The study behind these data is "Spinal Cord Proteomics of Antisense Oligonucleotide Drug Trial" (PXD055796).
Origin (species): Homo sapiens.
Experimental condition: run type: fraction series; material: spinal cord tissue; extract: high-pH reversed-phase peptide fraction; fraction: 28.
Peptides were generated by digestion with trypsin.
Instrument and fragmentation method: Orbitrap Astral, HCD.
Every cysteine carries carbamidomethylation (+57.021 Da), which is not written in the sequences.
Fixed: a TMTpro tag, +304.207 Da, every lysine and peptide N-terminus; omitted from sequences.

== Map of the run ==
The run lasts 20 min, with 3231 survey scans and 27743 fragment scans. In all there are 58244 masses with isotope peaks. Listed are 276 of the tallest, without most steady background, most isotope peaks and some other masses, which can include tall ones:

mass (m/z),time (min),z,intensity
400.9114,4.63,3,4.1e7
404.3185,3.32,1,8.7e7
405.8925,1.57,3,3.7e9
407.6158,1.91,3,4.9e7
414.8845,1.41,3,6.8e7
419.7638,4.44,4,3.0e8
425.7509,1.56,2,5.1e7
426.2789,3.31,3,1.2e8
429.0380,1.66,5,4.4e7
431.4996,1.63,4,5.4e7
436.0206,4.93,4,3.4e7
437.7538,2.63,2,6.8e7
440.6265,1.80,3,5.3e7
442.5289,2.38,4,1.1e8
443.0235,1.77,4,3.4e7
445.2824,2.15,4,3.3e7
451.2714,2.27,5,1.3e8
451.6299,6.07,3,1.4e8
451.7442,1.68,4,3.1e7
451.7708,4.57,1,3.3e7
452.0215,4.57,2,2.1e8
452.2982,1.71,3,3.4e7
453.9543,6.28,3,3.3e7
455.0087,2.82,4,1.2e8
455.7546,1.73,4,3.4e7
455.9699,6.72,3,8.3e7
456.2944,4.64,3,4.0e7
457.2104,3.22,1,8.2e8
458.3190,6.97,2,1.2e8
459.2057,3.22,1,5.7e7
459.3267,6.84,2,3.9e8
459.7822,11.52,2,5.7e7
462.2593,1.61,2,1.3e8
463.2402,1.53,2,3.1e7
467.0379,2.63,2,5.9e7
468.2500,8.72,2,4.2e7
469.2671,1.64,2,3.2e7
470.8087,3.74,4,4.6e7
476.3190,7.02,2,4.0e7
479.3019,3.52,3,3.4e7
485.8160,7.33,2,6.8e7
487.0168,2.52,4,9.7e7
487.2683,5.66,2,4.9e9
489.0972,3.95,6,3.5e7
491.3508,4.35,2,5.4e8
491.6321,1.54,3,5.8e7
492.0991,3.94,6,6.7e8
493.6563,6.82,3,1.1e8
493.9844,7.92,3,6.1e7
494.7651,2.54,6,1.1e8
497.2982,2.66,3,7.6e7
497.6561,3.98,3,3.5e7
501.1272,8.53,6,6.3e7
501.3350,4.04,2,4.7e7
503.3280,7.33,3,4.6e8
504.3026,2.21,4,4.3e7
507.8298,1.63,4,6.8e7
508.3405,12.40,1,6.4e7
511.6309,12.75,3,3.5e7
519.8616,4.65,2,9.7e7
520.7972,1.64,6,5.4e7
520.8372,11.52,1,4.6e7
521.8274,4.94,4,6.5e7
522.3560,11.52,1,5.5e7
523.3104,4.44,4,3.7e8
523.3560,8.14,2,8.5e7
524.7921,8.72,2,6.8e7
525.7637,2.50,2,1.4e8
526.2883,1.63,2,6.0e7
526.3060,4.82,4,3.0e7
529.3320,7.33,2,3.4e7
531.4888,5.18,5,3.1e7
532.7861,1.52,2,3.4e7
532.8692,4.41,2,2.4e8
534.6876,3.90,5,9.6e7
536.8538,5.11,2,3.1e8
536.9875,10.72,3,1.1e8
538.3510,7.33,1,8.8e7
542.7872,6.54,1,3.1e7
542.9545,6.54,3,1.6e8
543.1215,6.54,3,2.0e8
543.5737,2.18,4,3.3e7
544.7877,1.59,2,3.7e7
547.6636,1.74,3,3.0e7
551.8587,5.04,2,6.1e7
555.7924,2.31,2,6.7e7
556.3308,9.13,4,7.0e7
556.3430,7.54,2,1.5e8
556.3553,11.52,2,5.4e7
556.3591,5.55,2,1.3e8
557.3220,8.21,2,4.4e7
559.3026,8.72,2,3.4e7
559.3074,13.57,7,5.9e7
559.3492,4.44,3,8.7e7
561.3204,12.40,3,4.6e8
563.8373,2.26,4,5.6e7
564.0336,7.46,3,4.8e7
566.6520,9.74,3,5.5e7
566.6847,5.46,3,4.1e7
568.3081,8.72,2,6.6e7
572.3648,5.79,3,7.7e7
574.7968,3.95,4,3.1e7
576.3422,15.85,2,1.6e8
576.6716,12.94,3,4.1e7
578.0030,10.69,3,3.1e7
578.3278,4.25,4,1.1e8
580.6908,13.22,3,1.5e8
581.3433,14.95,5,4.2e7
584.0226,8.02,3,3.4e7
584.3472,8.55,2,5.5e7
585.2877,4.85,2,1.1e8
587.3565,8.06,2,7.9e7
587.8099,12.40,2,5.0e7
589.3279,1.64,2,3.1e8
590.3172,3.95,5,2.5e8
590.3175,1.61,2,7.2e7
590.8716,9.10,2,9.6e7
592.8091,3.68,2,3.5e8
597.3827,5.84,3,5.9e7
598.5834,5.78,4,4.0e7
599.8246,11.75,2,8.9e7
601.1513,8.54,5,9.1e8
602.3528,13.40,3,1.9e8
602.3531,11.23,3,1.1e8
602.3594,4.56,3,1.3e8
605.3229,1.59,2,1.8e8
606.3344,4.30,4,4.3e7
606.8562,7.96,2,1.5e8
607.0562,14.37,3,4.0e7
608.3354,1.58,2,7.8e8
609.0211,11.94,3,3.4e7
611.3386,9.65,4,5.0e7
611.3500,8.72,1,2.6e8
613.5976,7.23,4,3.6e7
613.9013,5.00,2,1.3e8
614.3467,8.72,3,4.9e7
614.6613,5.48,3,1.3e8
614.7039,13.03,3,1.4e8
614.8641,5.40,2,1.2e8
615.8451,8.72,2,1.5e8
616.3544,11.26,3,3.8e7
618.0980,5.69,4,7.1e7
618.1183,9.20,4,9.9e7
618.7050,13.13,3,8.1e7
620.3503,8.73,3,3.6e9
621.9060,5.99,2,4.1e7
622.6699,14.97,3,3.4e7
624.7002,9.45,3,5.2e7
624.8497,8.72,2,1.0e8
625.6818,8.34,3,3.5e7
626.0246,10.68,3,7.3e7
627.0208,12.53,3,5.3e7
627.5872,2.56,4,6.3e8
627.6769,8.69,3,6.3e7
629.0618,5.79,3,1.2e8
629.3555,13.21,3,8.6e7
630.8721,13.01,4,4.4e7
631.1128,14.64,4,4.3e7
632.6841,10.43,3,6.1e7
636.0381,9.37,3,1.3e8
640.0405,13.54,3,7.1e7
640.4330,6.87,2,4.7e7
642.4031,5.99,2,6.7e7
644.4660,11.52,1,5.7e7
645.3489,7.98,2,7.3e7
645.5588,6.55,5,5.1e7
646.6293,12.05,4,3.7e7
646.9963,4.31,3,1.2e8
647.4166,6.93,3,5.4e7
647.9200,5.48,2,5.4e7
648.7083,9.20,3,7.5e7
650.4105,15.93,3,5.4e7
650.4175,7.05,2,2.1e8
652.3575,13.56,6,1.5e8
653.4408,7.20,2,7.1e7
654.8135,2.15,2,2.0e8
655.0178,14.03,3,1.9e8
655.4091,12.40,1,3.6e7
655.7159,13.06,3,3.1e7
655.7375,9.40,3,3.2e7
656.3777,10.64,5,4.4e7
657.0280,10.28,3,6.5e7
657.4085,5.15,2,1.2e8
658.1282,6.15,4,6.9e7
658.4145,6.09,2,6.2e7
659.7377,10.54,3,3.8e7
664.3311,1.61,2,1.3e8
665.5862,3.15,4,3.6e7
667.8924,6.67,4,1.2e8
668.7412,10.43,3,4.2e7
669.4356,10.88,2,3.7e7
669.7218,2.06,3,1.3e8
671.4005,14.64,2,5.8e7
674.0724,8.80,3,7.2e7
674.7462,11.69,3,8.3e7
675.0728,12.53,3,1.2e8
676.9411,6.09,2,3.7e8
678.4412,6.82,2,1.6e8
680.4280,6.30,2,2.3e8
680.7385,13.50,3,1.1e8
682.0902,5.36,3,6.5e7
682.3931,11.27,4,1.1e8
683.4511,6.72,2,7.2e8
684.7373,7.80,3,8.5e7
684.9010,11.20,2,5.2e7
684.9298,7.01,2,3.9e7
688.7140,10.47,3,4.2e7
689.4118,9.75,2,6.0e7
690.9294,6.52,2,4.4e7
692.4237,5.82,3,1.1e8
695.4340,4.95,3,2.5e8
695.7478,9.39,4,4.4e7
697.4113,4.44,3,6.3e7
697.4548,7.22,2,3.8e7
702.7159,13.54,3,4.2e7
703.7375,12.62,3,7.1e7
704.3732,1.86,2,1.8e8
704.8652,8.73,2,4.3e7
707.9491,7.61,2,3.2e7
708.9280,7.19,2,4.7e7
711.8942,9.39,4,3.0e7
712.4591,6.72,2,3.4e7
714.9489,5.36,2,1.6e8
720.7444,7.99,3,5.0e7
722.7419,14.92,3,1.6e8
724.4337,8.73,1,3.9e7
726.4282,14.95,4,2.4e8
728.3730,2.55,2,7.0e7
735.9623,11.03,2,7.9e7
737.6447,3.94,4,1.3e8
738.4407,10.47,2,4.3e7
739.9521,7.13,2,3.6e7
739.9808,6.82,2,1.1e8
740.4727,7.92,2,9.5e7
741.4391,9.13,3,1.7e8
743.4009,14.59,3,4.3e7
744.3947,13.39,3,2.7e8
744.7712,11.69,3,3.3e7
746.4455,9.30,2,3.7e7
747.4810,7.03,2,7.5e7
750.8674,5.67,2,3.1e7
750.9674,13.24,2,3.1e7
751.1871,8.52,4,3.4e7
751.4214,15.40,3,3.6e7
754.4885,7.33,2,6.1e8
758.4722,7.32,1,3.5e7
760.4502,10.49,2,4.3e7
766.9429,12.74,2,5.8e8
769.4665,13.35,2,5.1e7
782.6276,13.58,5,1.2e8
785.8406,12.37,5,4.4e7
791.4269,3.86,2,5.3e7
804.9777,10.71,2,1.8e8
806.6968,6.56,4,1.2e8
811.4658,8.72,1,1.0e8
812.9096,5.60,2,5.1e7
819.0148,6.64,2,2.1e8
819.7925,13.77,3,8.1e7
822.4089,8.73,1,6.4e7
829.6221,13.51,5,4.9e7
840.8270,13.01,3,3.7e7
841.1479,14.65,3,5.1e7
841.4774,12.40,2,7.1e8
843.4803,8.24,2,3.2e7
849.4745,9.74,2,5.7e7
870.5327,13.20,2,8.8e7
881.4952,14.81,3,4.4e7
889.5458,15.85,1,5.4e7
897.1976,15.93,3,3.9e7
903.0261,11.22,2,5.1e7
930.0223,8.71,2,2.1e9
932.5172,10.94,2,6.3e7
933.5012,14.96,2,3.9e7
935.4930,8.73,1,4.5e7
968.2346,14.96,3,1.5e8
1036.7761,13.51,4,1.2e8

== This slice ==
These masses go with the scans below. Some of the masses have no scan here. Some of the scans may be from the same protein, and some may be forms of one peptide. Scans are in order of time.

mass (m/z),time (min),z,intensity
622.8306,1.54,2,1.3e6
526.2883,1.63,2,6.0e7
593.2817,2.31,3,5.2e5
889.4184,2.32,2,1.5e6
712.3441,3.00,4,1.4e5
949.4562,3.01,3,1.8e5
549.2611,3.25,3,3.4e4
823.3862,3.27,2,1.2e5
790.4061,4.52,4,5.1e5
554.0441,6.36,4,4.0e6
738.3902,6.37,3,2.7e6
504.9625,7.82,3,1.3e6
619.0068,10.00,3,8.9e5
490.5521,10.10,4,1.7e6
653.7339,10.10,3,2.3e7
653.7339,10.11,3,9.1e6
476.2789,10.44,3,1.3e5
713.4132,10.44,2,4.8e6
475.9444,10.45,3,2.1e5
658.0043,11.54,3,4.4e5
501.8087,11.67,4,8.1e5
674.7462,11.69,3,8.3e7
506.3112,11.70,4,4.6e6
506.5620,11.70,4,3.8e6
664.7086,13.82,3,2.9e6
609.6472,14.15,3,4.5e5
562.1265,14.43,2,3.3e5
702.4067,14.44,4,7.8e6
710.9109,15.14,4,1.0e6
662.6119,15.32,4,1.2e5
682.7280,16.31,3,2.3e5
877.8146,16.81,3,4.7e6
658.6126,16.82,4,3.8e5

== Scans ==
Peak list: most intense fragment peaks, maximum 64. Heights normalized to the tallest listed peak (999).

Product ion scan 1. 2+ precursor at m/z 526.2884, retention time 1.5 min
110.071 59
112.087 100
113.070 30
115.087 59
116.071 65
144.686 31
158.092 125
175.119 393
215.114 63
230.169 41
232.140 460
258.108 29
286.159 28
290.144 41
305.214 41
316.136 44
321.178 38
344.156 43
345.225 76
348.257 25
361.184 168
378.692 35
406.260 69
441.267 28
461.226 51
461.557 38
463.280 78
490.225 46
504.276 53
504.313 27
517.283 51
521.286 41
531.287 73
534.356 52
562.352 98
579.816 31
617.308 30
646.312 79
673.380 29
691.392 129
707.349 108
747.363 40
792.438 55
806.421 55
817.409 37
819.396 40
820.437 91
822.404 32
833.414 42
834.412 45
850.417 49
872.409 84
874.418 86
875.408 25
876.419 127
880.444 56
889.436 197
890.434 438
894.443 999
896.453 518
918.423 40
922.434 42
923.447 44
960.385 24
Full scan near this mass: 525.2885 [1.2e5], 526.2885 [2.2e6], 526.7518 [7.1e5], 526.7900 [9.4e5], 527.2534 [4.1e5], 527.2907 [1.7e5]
Explained peaks:
175.119: y1
232.140: y2
361.184: y3
490.225: y4
646.312: y6
406.260: b1
463.280: b2
562.352: b3
691.392: b4
820.437: b5
158.092: y1-17
215.114: y2-17
344.156: y3-17
673.380: b4-18
534.356: a3
792.438: a5
517.283: precursor-18^2
112.087: immonium R-17
305.214: tag ion
Candidate: TGVEEGR
Match confidence: 99%
Source protein: Sodium/potassium-transporting ATPase subunit alpha-3 (ATP1A3, P13637) (or a close relative)

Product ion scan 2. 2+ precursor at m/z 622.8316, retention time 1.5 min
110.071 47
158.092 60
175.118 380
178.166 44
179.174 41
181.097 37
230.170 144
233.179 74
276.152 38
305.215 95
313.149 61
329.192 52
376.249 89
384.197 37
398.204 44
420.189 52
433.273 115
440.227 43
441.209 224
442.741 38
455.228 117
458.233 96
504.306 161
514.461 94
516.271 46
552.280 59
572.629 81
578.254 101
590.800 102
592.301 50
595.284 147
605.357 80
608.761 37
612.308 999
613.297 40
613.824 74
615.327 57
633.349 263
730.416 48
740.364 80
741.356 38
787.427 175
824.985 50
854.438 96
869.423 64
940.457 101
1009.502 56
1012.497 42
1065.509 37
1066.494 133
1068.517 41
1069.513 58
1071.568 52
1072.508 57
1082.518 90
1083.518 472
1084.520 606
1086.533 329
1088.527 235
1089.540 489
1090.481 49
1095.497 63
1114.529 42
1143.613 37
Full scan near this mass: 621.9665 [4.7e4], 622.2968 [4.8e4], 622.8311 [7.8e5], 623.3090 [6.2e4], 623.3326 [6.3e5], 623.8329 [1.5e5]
Explained peaks:
175.118: y1
458.233: y4
612.308: y6
741.356: y7
869.423: y9
376.249: b1
433.273: b2
504.306: b3
633.349: b4
730.416: b5
787.427: b6
158.092: y1-17
440.227: y4-18
441.209: y4-17
595.284: y6-17
605.357: a4
613.824: precursor-18^2
305.215: tag ion
Candidate: AGAEPGPGER
Match confidence: 99%
Source protein: Protein phosphatase 1 regulatory subunit 12C (PPP1R12C, Q9BZL4)

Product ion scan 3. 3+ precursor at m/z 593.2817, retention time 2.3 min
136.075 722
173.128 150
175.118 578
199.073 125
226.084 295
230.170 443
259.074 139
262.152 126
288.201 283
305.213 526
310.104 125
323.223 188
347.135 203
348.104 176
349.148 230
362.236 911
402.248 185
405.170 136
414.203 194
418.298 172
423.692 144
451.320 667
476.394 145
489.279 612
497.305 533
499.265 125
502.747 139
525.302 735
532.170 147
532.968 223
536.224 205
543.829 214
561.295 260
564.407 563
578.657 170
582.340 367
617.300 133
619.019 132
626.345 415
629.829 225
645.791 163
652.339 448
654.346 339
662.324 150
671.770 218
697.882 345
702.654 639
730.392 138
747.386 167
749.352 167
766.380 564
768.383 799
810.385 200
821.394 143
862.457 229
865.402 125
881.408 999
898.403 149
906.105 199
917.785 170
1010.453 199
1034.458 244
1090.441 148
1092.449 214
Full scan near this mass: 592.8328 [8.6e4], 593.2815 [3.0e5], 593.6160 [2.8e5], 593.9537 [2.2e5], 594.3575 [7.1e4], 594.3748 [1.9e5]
Explained peaks:
175.118: y1
288.201: y2
402.248: y3
489.279: y4
652.339: y5
766.380: y6
881.408: y7
1010.453: y8
362.236: b1
525.302: b2
654.346: b3
768.383: b4
749.352: y6-17
497.305: a2
626.345: a3
136.075: immonium Y
305.213: tag ion
Candidate: GYENEDNYSNIR
Match confidence: 99%
Source protein: Phosphatidylinositol-3,5-bisphosphate 3-phosphatase MTMR6 (MTMR6, Q9Y217)

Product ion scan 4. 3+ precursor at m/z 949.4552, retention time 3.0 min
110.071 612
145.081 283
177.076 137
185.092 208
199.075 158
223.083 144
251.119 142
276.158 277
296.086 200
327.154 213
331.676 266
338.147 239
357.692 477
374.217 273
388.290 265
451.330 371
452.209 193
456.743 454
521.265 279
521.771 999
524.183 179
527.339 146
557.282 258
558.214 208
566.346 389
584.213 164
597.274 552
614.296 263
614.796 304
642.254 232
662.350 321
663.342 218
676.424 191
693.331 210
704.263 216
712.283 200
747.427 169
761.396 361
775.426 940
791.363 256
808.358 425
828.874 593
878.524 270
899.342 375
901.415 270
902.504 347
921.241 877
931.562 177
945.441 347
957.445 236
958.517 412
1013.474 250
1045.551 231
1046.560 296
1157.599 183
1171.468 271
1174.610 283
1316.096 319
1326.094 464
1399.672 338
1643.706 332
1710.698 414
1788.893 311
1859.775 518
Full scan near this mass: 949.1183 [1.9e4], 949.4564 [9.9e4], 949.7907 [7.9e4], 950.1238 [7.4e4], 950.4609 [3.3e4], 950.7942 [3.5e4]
Explained peaks:
566.346: y2
958.517: y6
1045.551: y7
662.350: b3
775.426: b4
456.743: b5^2
521.265: b6^2
614.296: b8^2
901.415: b13^2
1399.672: y10-18
828.874: b12-17^2
747.427: a4
338.147: int. HEA
110.071: immonium H
614.796: b8^2 13C
1046.560: y7 13C
Candidate: DNQIHEADTTEDQSGTSFDK
Match confidence: 90%
Source protein: Sodium/potassium-transporting ATPase subunit alpha-3 (ATP1A3, P13637)

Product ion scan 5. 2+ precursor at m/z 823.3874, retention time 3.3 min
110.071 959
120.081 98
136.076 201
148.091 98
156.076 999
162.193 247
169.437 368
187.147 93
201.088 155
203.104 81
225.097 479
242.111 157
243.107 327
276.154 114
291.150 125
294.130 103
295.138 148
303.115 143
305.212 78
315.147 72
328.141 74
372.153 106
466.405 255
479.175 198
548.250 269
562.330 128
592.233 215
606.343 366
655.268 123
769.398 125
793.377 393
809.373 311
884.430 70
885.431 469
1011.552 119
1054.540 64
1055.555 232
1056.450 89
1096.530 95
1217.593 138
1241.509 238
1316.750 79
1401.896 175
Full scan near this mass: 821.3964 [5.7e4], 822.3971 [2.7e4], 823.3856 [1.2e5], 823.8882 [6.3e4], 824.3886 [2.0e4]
Explained peaks:
156.076: y1
243.107: y2
372.153: y3
592.233: y5
606.343: b3
769.398: b4
884.430: b5
1054.540: b7
1217.593: b8
225.097: y2-18
201.088: int. AE
479.175: int. AEYD
110.071: immonium H
136.076: immonium Y
305.212: tag ion
Candidate: TAEYDVAYGESH
Match confidence: 99%
Source protein: Collagen alpha-1(VI) chain (COL6A1, P12109)

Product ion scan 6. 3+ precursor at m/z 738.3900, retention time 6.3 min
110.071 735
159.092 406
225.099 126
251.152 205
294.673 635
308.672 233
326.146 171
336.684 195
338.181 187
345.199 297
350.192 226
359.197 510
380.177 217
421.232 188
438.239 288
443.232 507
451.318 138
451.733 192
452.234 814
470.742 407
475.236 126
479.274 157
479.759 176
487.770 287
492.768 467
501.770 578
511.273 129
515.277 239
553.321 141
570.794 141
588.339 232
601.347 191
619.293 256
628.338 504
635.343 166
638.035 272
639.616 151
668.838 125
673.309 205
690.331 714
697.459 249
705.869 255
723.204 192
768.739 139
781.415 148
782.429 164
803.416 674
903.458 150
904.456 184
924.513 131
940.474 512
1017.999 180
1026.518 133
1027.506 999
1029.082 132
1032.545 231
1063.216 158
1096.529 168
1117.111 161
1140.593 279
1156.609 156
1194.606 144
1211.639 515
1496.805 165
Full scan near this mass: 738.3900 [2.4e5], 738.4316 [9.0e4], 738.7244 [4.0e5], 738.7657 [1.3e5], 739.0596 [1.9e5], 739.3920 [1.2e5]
Explained peaks:
225.099: y3^2
619.293: y5
690.331: y6
803.416: y7
940.474: y8
470.742: y8^2
1027.506: y9
1140.593: y10
570.794: y10^2
1211.639: y11
479.274: b2
308.672: b3^2
359.197: b4^2
903.458: b5
452.234: b5^2
501.770: b6^2
705.869: b10^2
673.309: y6-17
1194.606: y11-17
350.192: b4-18^2
443.232: b5-18^2
492.768: b6-18^2
628.338: b9-18^2
588.339: a3
326.146: int. SHT
338.181: int. LSH
110.071: immonium H
159.092: immonium W
Candidate: SSHTWVALSHIAGLCNR
Match confidence: 99%
Source protein: Sodium/potassium-transporting ATPase subunit alpha-3 (ATP1A3, P13637)

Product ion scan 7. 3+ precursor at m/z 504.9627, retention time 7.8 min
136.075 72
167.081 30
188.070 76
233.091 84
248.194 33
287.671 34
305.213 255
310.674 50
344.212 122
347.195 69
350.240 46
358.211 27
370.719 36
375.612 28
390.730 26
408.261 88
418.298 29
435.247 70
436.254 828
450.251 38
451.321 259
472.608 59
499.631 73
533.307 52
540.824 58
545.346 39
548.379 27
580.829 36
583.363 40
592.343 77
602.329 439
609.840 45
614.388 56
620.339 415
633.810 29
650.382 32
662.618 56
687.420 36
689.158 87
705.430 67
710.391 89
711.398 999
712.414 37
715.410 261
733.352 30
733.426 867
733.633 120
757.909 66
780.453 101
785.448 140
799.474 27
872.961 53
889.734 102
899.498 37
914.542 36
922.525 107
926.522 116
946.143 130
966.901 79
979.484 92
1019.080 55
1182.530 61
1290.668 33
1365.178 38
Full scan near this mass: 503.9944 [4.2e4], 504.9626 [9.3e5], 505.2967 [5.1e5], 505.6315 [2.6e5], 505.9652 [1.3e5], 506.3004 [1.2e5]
Explained peaks:
451.321: y1
614.388: y2
780.453: y4
390.730: y4^2
436.254: b1
533.307: b2
620.339: b3
733.426: b4
899.498: b6
602.329: b3-18
715.410: b4-18
408.261: a1
592.343: a3
705.430: a4
167.081: int. PS(-h2o)
233.091: int. S(-h2o)Y
136.075: immonium Y
305.213: tag ion
Candidate: MPSLPS(-h2o)YK
Match confidence: 90%
Source protein: Transketolase (TKT, P29401)

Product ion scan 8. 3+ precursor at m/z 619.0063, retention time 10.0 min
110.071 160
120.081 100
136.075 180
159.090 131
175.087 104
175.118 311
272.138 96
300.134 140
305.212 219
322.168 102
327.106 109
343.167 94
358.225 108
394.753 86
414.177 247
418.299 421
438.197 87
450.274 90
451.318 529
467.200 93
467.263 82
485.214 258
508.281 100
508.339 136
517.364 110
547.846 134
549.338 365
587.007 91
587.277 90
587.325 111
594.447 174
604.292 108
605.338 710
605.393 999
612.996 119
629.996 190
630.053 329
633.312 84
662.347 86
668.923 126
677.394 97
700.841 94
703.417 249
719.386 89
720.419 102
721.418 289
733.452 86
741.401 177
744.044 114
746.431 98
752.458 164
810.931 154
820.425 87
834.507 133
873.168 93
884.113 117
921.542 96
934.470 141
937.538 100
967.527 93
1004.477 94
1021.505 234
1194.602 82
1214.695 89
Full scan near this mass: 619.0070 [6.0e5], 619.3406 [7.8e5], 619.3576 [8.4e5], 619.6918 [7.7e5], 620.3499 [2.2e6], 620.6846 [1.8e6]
Explained peaks:
175.118: y1
508.281: y4
605.338: y5
719.386: y6
820.425: y7
934.470: y8
1021.505: y9
418.299: b1
549.338: b2
721.418: b4
834.507: b5
921.542: b6
587.325: y5-18
1004.477: y9-17
703.417: b4-18
612.996: precursor-18^3
120.081: immonium F
305.212: tag ion
Candidate: LMATLSNTNPSFVR
Match confidence: 99%
Source protein: Myosin-14 (MYH14, Q7Z406)

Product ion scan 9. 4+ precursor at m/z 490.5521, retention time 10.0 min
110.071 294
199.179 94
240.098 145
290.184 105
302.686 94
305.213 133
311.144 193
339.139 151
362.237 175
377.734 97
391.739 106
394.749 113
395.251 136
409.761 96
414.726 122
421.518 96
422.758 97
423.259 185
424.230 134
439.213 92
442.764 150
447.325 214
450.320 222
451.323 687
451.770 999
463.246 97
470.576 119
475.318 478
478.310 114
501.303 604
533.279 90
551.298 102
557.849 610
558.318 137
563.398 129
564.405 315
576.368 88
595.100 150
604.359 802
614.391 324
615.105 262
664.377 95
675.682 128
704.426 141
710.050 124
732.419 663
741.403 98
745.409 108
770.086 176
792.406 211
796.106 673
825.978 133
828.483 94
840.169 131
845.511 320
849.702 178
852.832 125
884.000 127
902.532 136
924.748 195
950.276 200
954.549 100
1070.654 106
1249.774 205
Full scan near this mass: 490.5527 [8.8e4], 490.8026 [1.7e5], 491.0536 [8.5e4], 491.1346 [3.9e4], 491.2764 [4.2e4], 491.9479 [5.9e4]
Explained peaks:
451.323: y1
564.405: y2
394.749: y4^2
423.259: y5^2
902.532: y6
451.770: y6^2
501.303: y7^2
557.849: y8^2
614.391: y9^2
362.237: b1
475.318: b2
604.359: b3
732.419: b4
845.511: b5
442.764: y6-18^2
828.483: b5-17
447.325: a2
576.368: a3
704.426: a4
339.139: int. GGSH
110.071: immonium H
305.213: tag ion
Candidate: GLEQLLVGGSHLK
Match confidence: 99%
Source protein: Collagen alpha-1(VI) chain (COL6A1, P12109)

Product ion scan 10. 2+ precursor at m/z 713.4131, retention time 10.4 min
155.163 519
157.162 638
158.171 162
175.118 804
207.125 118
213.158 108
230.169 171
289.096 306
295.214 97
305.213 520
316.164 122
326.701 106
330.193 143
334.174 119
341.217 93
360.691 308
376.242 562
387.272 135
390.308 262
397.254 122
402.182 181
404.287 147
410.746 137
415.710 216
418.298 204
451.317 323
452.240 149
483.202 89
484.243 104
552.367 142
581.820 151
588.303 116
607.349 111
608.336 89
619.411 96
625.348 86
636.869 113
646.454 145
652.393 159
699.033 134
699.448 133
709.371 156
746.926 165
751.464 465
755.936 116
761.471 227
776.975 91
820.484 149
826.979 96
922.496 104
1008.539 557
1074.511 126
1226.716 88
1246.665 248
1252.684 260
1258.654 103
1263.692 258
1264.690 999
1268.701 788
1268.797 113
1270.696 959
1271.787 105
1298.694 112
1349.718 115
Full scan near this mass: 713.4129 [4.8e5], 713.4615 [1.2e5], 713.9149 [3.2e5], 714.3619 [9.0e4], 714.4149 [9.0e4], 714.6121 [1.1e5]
Explained peaks:
175.118: y1
387.272: y3
1008.539: y8
418.298: b1
652.393: b3
751.464: b4
390.308: a1
305.213: tag ion
Candidate: ISFVCQIVR
Match confidence: 95%
Source protein: Dedicator of cytokinesis protein 1 (DOCK1, Q14185)

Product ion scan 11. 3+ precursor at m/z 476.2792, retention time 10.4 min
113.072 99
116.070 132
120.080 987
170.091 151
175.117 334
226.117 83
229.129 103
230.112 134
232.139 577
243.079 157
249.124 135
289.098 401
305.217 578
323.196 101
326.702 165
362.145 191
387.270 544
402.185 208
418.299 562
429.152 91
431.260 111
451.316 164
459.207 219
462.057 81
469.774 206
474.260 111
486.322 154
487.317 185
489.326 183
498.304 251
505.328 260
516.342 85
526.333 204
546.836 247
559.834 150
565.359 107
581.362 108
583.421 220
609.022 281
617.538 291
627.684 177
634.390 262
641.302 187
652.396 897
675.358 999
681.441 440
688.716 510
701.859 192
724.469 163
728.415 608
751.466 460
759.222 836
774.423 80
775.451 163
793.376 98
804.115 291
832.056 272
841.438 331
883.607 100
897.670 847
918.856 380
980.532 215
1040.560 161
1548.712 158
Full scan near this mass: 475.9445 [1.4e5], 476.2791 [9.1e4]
Explained peaks:
175.117: y1
387.270: y3
675.358: y5
774.423: y6
418.299: b1
505.328: b2
652.396: b3
751.466: b4
498.304: y4-17
487.317: b2-18
634.390: b3-18
120.080: immonium F
Candidate: ISFVCQIVR via the M+1 peak
Match confidence: 99%
Source protein: Dedicator of cytokinesis protein 1 (DOCK1, Q14185)

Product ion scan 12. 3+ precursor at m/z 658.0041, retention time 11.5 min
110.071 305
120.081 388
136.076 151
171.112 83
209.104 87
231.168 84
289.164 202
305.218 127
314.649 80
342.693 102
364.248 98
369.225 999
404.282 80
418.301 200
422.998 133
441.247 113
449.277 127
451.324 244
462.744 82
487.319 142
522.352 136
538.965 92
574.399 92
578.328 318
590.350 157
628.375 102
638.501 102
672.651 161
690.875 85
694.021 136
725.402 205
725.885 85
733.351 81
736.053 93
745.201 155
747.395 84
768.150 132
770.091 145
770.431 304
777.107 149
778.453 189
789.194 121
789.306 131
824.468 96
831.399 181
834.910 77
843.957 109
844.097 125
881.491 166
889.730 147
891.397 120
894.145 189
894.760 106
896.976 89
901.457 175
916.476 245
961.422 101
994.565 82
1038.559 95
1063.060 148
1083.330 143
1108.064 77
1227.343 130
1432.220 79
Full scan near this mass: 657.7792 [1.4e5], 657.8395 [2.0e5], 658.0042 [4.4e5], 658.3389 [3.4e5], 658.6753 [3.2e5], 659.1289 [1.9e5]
Explained peaks:
369.225: y3
831.399: y7
418.301: b1
578.328: b2
725.402: b3
824.468: b4
881.491: b5
994.565: b6
961.422: y8-17
120.081: immonium F
Candidate: LCFVGLM(ox)SM(ox)IDPPR
Match confidence: 99%
Source protein: Sodium/potassium-transporting ATPase subunit alpha-3 (ATP1A3, P13637) (or a close relative)

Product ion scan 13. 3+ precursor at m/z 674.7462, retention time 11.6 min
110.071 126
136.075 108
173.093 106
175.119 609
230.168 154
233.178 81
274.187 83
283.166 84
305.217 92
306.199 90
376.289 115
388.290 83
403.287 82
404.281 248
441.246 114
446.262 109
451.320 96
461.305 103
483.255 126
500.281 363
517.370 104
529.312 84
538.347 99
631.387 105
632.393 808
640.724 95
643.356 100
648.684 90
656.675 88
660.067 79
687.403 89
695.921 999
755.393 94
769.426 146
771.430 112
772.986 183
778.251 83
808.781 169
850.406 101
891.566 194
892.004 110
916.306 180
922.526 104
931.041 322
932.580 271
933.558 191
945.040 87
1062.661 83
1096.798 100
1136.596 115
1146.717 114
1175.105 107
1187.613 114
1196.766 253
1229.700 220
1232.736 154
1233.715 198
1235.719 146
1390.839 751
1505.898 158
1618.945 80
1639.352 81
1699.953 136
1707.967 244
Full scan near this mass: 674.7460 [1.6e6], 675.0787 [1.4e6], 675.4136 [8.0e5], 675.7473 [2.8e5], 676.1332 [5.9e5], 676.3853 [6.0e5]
Explained peaks:
175.119: y1
500.281: y4
932.580: y5
1146.717: y7
1390.839: y9
695.921: y9^2
1618.945: y11
404.281: b1
517.370: b2
632.393: b3
483.255: y4-17
687.403: y9-17^2
376.289: a1
891.566: int. PFTIK
Candidate: VLDPFTIKPLDR
Match confidence: 99%
Source protein: Transketolase (TKT, P29401)

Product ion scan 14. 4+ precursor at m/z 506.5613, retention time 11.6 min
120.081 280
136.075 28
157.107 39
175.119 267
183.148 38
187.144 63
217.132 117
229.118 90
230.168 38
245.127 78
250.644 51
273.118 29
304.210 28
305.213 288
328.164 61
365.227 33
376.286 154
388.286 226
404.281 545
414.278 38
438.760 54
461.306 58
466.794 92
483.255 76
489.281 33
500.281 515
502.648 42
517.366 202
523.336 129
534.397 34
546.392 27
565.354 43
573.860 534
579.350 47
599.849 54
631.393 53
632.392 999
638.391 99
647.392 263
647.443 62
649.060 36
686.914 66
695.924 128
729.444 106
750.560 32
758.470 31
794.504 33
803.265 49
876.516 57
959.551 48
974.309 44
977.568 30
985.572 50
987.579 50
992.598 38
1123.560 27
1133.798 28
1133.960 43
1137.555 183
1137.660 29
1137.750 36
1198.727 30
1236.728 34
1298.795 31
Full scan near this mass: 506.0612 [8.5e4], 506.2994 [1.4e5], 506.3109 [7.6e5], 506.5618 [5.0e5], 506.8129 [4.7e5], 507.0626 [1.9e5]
Explained peaks:
175.119: y1
500.281: y4
250.644: y4^2
466.794: y5^2
523.336: y6^2
573.860: y7^2
647.392: y8^2
695.924: y9^2
404.281: b1
517.366: b2
632.392: b3
729.444: b4
876.516: b5
977.568: b6
157.107: y1-18
273.118: y2-17
483.255: y4-17
638.391: y8-18^2
686.914: y9-18^2
959.551: b6-18
376.286: a1
217.132: int. PF-28
229.118: int. LD
245.127: int. PF
546.392: int. IK
647.443: int. TIK
758.470: int. KPLD
794.504: int. FTIK
120.081: immonium F
305.213: tag ion
Candidate: VLDPFTIKPLDR via the M+1 peak
Match confidence: 99%
Source protein: Transketolase (TKT, P29401)

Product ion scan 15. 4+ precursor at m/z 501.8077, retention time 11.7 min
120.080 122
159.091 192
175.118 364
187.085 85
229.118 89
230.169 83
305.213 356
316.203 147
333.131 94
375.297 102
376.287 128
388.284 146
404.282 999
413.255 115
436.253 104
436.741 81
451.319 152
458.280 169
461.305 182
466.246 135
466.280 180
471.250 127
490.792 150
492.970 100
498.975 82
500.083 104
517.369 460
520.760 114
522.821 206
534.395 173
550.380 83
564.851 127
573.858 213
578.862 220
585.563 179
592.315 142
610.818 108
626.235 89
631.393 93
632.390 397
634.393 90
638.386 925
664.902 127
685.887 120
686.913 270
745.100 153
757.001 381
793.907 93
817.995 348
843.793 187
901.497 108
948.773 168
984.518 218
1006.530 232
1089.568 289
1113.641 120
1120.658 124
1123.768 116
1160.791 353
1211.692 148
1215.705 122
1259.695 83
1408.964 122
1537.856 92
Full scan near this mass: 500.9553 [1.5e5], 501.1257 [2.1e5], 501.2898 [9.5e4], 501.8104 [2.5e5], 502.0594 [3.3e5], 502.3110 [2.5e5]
Compared with scan 13, this peptide measures about 18.02 Da lighter. Shared peaks include that scan's b1, b2, b3 and y1. Shifted by that mass, divided by the ion's charge: scan 13's y9^2 to 686.913.
Explained peaks:
175.118: y1
564.851: y7^2
638.386: y8^2
686.913: y9^2
458.280: y9^3
404.282: b1
517.369: b2
632.390: b3
376.287: a1
120.080: immonium F
305.213: tag ion
Candidate: VLDPFT(-h2o)IKPLDR
Match confidence: 55%
Competing matches: VLDPFTIKPLD(-h2o)R [25%]
Source protein: Transketolase (TKT, P29401)

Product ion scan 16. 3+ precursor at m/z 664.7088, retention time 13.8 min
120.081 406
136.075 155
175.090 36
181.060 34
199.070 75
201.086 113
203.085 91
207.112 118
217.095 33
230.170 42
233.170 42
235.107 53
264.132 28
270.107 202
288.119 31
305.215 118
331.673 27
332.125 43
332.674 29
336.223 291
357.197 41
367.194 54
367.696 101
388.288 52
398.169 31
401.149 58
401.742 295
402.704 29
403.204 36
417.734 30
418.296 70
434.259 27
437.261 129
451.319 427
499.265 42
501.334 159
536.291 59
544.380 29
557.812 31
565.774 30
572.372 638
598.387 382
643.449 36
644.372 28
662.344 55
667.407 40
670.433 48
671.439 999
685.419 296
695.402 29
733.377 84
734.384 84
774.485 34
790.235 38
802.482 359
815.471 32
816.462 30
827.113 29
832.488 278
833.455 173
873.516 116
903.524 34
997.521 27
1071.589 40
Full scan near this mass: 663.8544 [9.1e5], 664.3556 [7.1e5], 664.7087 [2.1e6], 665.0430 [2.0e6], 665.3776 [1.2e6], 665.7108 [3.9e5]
Explained peaks:
451.319: y1
598.387: y2
685.419: y3
832.488: y4
903.524: y5
501.334: b2
572.372: b3
671.439: b4
802.482: b5
873.516: b6
667.407: y3-18
1071.589: b8-18
544.380: a3
643.449: a4
774.485: a5
175.090: int. MA-28
201.086: int. AE
203.085: int. MA
207.112: int. FS-28
217.095: int. FS-18
235.107: int. FS
270.107: int. AES-18
288.119: int. AES
332.125: int. MAE
120.081: immonium F
305.215: tag ion
Candidate: PVAVMAESAFSFK
Match confidence: 99%
Source protein: COP9 signalosome complex subunit 8 (COPS8, Q99627)

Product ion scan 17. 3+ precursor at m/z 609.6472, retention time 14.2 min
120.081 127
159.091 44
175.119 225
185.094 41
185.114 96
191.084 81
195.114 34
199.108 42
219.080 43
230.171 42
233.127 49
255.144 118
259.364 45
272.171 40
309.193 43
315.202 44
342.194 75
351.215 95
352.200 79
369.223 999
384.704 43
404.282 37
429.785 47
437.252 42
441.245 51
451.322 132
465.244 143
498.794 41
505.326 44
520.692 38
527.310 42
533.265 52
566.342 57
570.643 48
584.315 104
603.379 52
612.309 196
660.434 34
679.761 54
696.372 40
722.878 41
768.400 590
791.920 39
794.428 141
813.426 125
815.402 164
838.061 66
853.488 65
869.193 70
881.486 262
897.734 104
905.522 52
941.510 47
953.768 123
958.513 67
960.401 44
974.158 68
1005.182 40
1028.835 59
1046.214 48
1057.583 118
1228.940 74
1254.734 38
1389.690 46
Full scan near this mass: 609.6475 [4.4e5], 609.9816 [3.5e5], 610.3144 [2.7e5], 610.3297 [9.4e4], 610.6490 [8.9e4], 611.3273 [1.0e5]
Explained peaks:
175.119: y1
272.171: y2
369.223: y3
185.114: y3^2
815.402: y7
465.244: b1
612.309: b2
768.400: b4
881.486: b5
255.144: y2-17
351.215: y3-18
352.200: y3-17
437.252: a1
584.315: a2
853.488: a5
191.084: int. MS-28
219.080: int. MS
120.081: immonium F
Candidate: CFVGLMSMIDPPR
Match confidence: 99%
Source protein: Sodium/potassium-transporting ATPase subunit alpha-3 (ATP1A3, P13637) (or a close relative)

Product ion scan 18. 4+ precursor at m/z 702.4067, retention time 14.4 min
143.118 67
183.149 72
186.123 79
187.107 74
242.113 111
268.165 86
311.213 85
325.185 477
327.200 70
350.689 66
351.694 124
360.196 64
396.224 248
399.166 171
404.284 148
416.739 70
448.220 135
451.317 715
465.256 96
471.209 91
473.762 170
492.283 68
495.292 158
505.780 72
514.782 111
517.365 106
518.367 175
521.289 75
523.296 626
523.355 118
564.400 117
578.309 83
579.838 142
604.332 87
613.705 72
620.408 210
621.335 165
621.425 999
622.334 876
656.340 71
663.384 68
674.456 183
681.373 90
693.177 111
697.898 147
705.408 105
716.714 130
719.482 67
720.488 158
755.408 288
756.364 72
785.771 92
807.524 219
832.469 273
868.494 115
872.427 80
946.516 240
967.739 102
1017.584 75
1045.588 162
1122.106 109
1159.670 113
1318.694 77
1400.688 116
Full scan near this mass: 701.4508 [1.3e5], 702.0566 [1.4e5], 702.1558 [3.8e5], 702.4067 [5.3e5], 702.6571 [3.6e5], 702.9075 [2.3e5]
Explained peaks:
451.317: y1
564.400: y2
621.425: y3
311.213: y3^2
720.488: y4
807.524: y5
521.289: b2
622.334: b3
832.469: b5
946.516: b6
1045.588: b7
1318.694: b9
604.332: b3-18
1017.584: a7
697.898: precursor-17^4
242.113: int. SPG
268.165: int. PGI
325.185: int. PLN
327.200: int. LNV
396.224: int. PGIQ
495.292: int. PGIQV
Candidate: DTTPLNVLCSPGIQVVSVGIK via the M+1 peak
Match confidence: 99%
Source protein: Collagen alpha-1(VI) chain (COL6A1, P12109)

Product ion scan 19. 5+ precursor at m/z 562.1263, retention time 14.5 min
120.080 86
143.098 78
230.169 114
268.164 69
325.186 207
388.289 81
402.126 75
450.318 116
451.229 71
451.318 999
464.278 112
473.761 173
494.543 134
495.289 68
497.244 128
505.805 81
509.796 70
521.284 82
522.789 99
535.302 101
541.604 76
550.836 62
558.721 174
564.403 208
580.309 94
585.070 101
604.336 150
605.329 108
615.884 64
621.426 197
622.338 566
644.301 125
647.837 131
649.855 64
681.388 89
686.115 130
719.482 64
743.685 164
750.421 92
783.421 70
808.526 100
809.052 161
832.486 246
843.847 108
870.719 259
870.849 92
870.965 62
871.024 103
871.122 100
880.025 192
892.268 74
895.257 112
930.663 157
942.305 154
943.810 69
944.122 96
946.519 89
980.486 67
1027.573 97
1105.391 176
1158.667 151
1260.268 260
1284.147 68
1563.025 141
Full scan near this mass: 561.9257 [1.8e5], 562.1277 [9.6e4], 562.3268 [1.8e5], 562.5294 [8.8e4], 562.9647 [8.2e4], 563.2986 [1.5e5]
Explained peaks:
451.318: y1
564.403: y2
621.426: y3
521.284: b2
622.338: b3
832.486: b5
946.519: b6
1158.667: b8
604.336: b3-18
1027.573: b7-18
268.164: int. PGI
325.186: int. PLN
495.289: int. PGIQV
Candidate: DTTPLNVLCSPGIQVVSVGIK via the M+1 peak
Match confidence: 90%
Source protein: Collagen alpha-1(VI) chain (COL6A1, P12109)

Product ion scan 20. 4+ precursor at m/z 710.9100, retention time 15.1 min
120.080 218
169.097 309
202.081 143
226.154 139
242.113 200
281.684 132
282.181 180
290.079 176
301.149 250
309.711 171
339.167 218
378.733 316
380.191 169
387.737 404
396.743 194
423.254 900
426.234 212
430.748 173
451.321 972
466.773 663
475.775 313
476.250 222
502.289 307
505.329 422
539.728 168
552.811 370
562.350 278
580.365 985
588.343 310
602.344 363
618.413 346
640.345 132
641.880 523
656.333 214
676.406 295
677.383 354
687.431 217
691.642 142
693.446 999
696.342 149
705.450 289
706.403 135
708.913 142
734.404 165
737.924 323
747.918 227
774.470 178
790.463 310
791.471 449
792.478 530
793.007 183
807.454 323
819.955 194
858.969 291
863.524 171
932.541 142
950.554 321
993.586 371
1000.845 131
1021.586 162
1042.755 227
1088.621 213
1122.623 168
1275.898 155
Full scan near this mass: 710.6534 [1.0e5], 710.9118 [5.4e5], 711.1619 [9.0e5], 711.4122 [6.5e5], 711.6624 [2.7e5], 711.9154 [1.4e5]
Explained peaks:
451.321: y1
580.365: y2
693.446: y3
993.586: y6
505.329: b2
618.413: b3
705.450: b4
792.478: b5
863.524: b6
950.554: b7
1021.586: b8
1122.623: b9
562.350: y2-18
281.684: y2-18^2
687.431: b4-18
774.470: b5-18
932.541: b7-18
706.403: precursor-18^4
301.149: int. SNV
Candidate: SILSSASATVATVGQGISNVIEK
Match confidence: 99%
Source protein: Protein FAM114A2 (FAM114A2, Q9NRY5)

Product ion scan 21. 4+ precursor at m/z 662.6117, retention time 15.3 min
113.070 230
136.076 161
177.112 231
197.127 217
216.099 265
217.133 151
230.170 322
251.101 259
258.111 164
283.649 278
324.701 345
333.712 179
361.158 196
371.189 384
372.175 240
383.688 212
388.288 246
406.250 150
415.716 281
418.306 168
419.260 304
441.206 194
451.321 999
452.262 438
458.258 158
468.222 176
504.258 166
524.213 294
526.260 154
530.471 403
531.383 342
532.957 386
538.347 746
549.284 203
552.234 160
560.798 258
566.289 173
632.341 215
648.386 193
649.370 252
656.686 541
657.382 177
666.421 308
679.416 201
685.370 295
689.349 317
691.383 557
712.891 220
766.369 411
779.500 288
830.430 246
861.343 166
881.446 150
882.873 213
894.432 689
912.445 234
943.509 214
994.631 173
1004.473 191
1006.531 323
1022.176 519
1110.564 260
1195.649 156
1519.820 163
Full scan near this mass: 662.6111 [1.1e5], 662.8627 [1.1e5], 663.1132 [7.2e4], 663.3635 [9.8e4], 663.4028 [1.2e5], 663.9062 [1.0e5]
Explained peaks:
451.321: y1
538.347: y2
666.421: y3
333.712: y3^2
779.500: y4
419.260: b1
566.289: b2
766.369: b4
894.432: b5
324.701: y3-18^2
691.383: y9-18^2
830.430: b5-64
136.076: immonium Y
Candidate: NM(ox)AEQIIQEIYSQIQSK
Match confidence: 99%
Source protein: Transketolase (TKT, P29401)

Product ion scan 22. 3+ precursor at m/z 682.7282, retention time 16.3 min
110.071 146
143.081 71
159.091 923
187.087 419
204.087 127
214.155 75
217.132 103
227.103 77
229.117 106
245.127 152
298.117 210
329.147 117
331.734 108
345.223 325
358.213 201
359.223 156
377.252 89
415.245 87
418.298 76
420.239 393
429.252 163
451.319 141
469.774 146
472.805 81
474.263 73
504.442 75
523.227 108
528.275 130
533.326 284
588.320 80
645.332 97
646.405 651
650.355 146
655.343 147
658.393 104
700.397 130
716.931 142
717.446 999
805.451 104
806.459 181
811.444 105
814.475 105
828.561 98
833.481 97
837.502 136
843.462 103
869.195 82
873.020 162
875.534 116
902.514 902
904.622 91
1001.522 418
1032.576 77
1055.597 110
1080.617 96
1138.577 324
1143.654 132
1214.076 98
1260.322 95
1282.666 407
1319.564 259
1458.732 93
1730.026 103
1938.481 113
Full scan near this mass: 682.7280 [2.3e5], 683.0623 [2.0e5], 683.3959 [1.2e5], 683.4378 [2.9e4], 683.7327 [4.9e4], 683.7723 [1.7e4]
Explained peaks:
345.223: y3
474.263: y4
658.393: y6
805.451: y7
902.514: y8
1143.654: y10
420.239: b1
533.326: b2
646.405: b3
717.446: b4
528.275: y5-17
217.132: int. PF-28
245.127: int. PF
358.213: int. IPF
429.252: int. PFLA
159.091: immonium W
Candidate: DLIAWQIPFLAEGIR
Match confidence: 99%
Source protein: Dedicator of cytokinesis protein 1 (DOCK1, Q14185)

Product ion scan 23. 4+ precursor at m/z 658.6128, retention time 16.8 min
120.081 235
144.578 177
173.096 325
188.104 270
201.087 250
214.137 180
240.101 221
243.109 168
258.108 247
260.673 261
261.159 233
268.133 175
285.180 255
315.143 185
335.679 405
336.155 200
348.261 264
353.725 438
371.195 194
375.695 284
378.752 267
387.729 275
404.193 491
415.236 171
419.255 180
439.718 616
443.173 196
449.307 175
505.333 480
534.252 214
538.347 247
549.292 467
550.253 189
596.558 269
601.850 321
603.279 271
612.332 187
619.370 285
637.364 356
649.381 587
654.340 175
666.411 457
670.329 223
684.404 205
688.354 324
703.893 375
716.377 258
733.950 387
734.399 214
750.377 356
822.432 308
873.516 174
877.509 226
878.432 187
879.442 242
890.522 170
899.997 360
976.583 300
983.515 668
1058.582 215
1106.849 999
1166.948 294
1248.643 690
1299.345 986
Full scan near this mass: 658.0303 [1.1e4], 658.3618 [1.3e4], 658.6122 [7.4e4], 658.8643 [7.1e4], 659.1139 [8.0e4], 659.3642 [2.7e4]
Relative to scan 21, the neutral mass is about 16.00 Da lighter. Shared peaks include that scan's b1, y2 and y3. Moved by the same mass: scan 21's b4 to 750.377, b5 to 878.432.
Explained peaks:
538.347: y2
666.411: y3
877.509: y12^2
419.255: b1
750.377: b4
878.432: b5
260.673: y2-18^2
649.381: y3-17
890.522: y5-17
976.583: y6-18
Candidate: NMAEQIIQEIYSQIQSK
Match confidence: 90%
Source protein: Transketolase (TKT, P29401)

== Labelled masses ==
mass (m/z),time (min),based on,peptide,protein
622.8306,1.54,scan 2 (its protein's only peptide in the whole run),AGAEPGPGER,PPP1R12C (rests on one peptide)
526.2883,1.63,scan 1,TGVEEGR,ATP1A3 (or a close relative)
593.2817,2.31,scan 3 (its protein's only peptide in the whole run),GYENEDNYSNIR,MTMR6 (rests on one peptide)
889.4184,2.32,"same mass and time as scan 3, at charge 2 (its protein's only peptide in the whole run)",GYENEDNYSNIR,MTMR6 (rests on one peptide)
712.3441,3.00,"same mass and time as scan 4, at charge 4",DNQIHEADTTEDQSGTSFDK,ATP1A3
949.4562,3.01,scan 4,DNQIHEADTTEDQSGTSFDK,ATP1A3
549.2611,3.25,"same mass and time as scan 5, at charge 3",TAEYDVAYGESH,COL6A1
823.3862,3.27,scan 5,TAEYDVAYGESH,COL6A1
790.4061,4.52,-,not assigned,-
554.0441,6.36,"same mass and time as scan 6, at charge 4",SSHTWVALSHIAGLCNR,ATP1A3
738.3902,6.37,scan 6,SSHTWVALSHIAGLCNR,ATP1A3
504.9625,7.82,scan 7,MPSLPS(-h2o)YK,TKT
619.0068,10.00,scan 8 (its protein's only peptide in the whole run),LMATLSNTNPSFVR,MYH14 (rests on one peptide)
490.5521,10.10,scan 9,GLEQLLVGGSHLK,COL6A1
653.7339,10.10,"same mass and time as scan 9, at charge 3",GLEQLLVGGSHLK,COL6A1
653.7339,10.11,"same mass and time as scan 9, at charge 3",GLEQLLVGGSHLK,COL6A1
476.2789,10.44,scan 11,ISFVCQIVR via the M+1 peak,DOCK1
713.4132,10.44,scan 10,ISFVCQIVR,DOCK1
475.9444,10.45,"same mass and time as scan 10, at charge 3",ISFVCQIVR,DOCK1
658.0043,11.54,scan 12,LCFVGLM(ox)SM(ox)IDPPR,ATP1A3 (or a close relative)
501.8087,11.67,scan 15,VLDPFT(-h2o)IKPLDR (site uncertain),TKT
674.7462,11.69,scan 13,VLDPFTIKPLDR,TKT
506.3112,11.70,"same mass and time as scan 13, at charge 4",VLDPFTIKPLDR,TKT
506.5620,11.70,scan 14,VLDPFTIKPLDR via the M+1 peak,TKT
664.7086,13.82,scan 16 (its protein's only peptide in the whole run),PVAVMAESAFSFK,COPS8 (rests on one peptide)
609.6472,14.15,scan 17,CFVGLMSMIDPPR,ATP1A3 (or a close relative)
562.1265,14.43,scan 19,DTTPLNVLCSPGIQVVSVGIK via the M+1 peak,COL6A1
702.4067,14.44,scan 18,DTTPLNVLCSPGIQVVSVGIK via the M+1 peak,COL6A1
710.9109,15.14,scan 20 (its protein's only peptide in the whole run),SILSSASATVATVGQGISNVIEK,FAM114A2 (rests on one peptide)
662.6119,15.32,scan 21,NM(ox)AEQIIQEIYSQIQSK,TKT
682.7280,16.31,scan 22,DLIAWQIPFLAEGIR,DOCK1
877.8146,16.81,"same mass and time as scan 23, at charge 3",NMAEQIIQEIYSQIQSK,TKT
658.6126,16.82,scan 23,NMAEQIIQEIYSQIQSK,TKT

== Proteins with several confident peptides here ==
- Scans 1, 4, 6, 12 and 17: 5 peptides of Sodium/potassium-transporting ATPase subunit alpha-3 (ATP1A3, P13637). These scans cover residues 384-420, 573-586 and 750-756 of its 1013 residues. 3 of the peptides could also come from a close relative.
- Scans 5, 9, 18 and 19: 3 peptides of Collagen alpha-1(VI) chain (COL6A1, P12109). These scans cover residues 136-148, 737-757 and 991-1002 of its 1028 residues.
- Scans 7, 13, 14, 15, 21 and 23: 3 peptides of Transketolase (TKT, P29401). These scans cover residues 265-281, 303-310 and 531-542 of its 623 residues.
- Scans 10, 11 and 22: 2 peptides of Dedicator of cytokinesis protein 1 (DOCK1, Q14185). These scans cover residues 295-303 and 1566-1580 of its 1865 residues.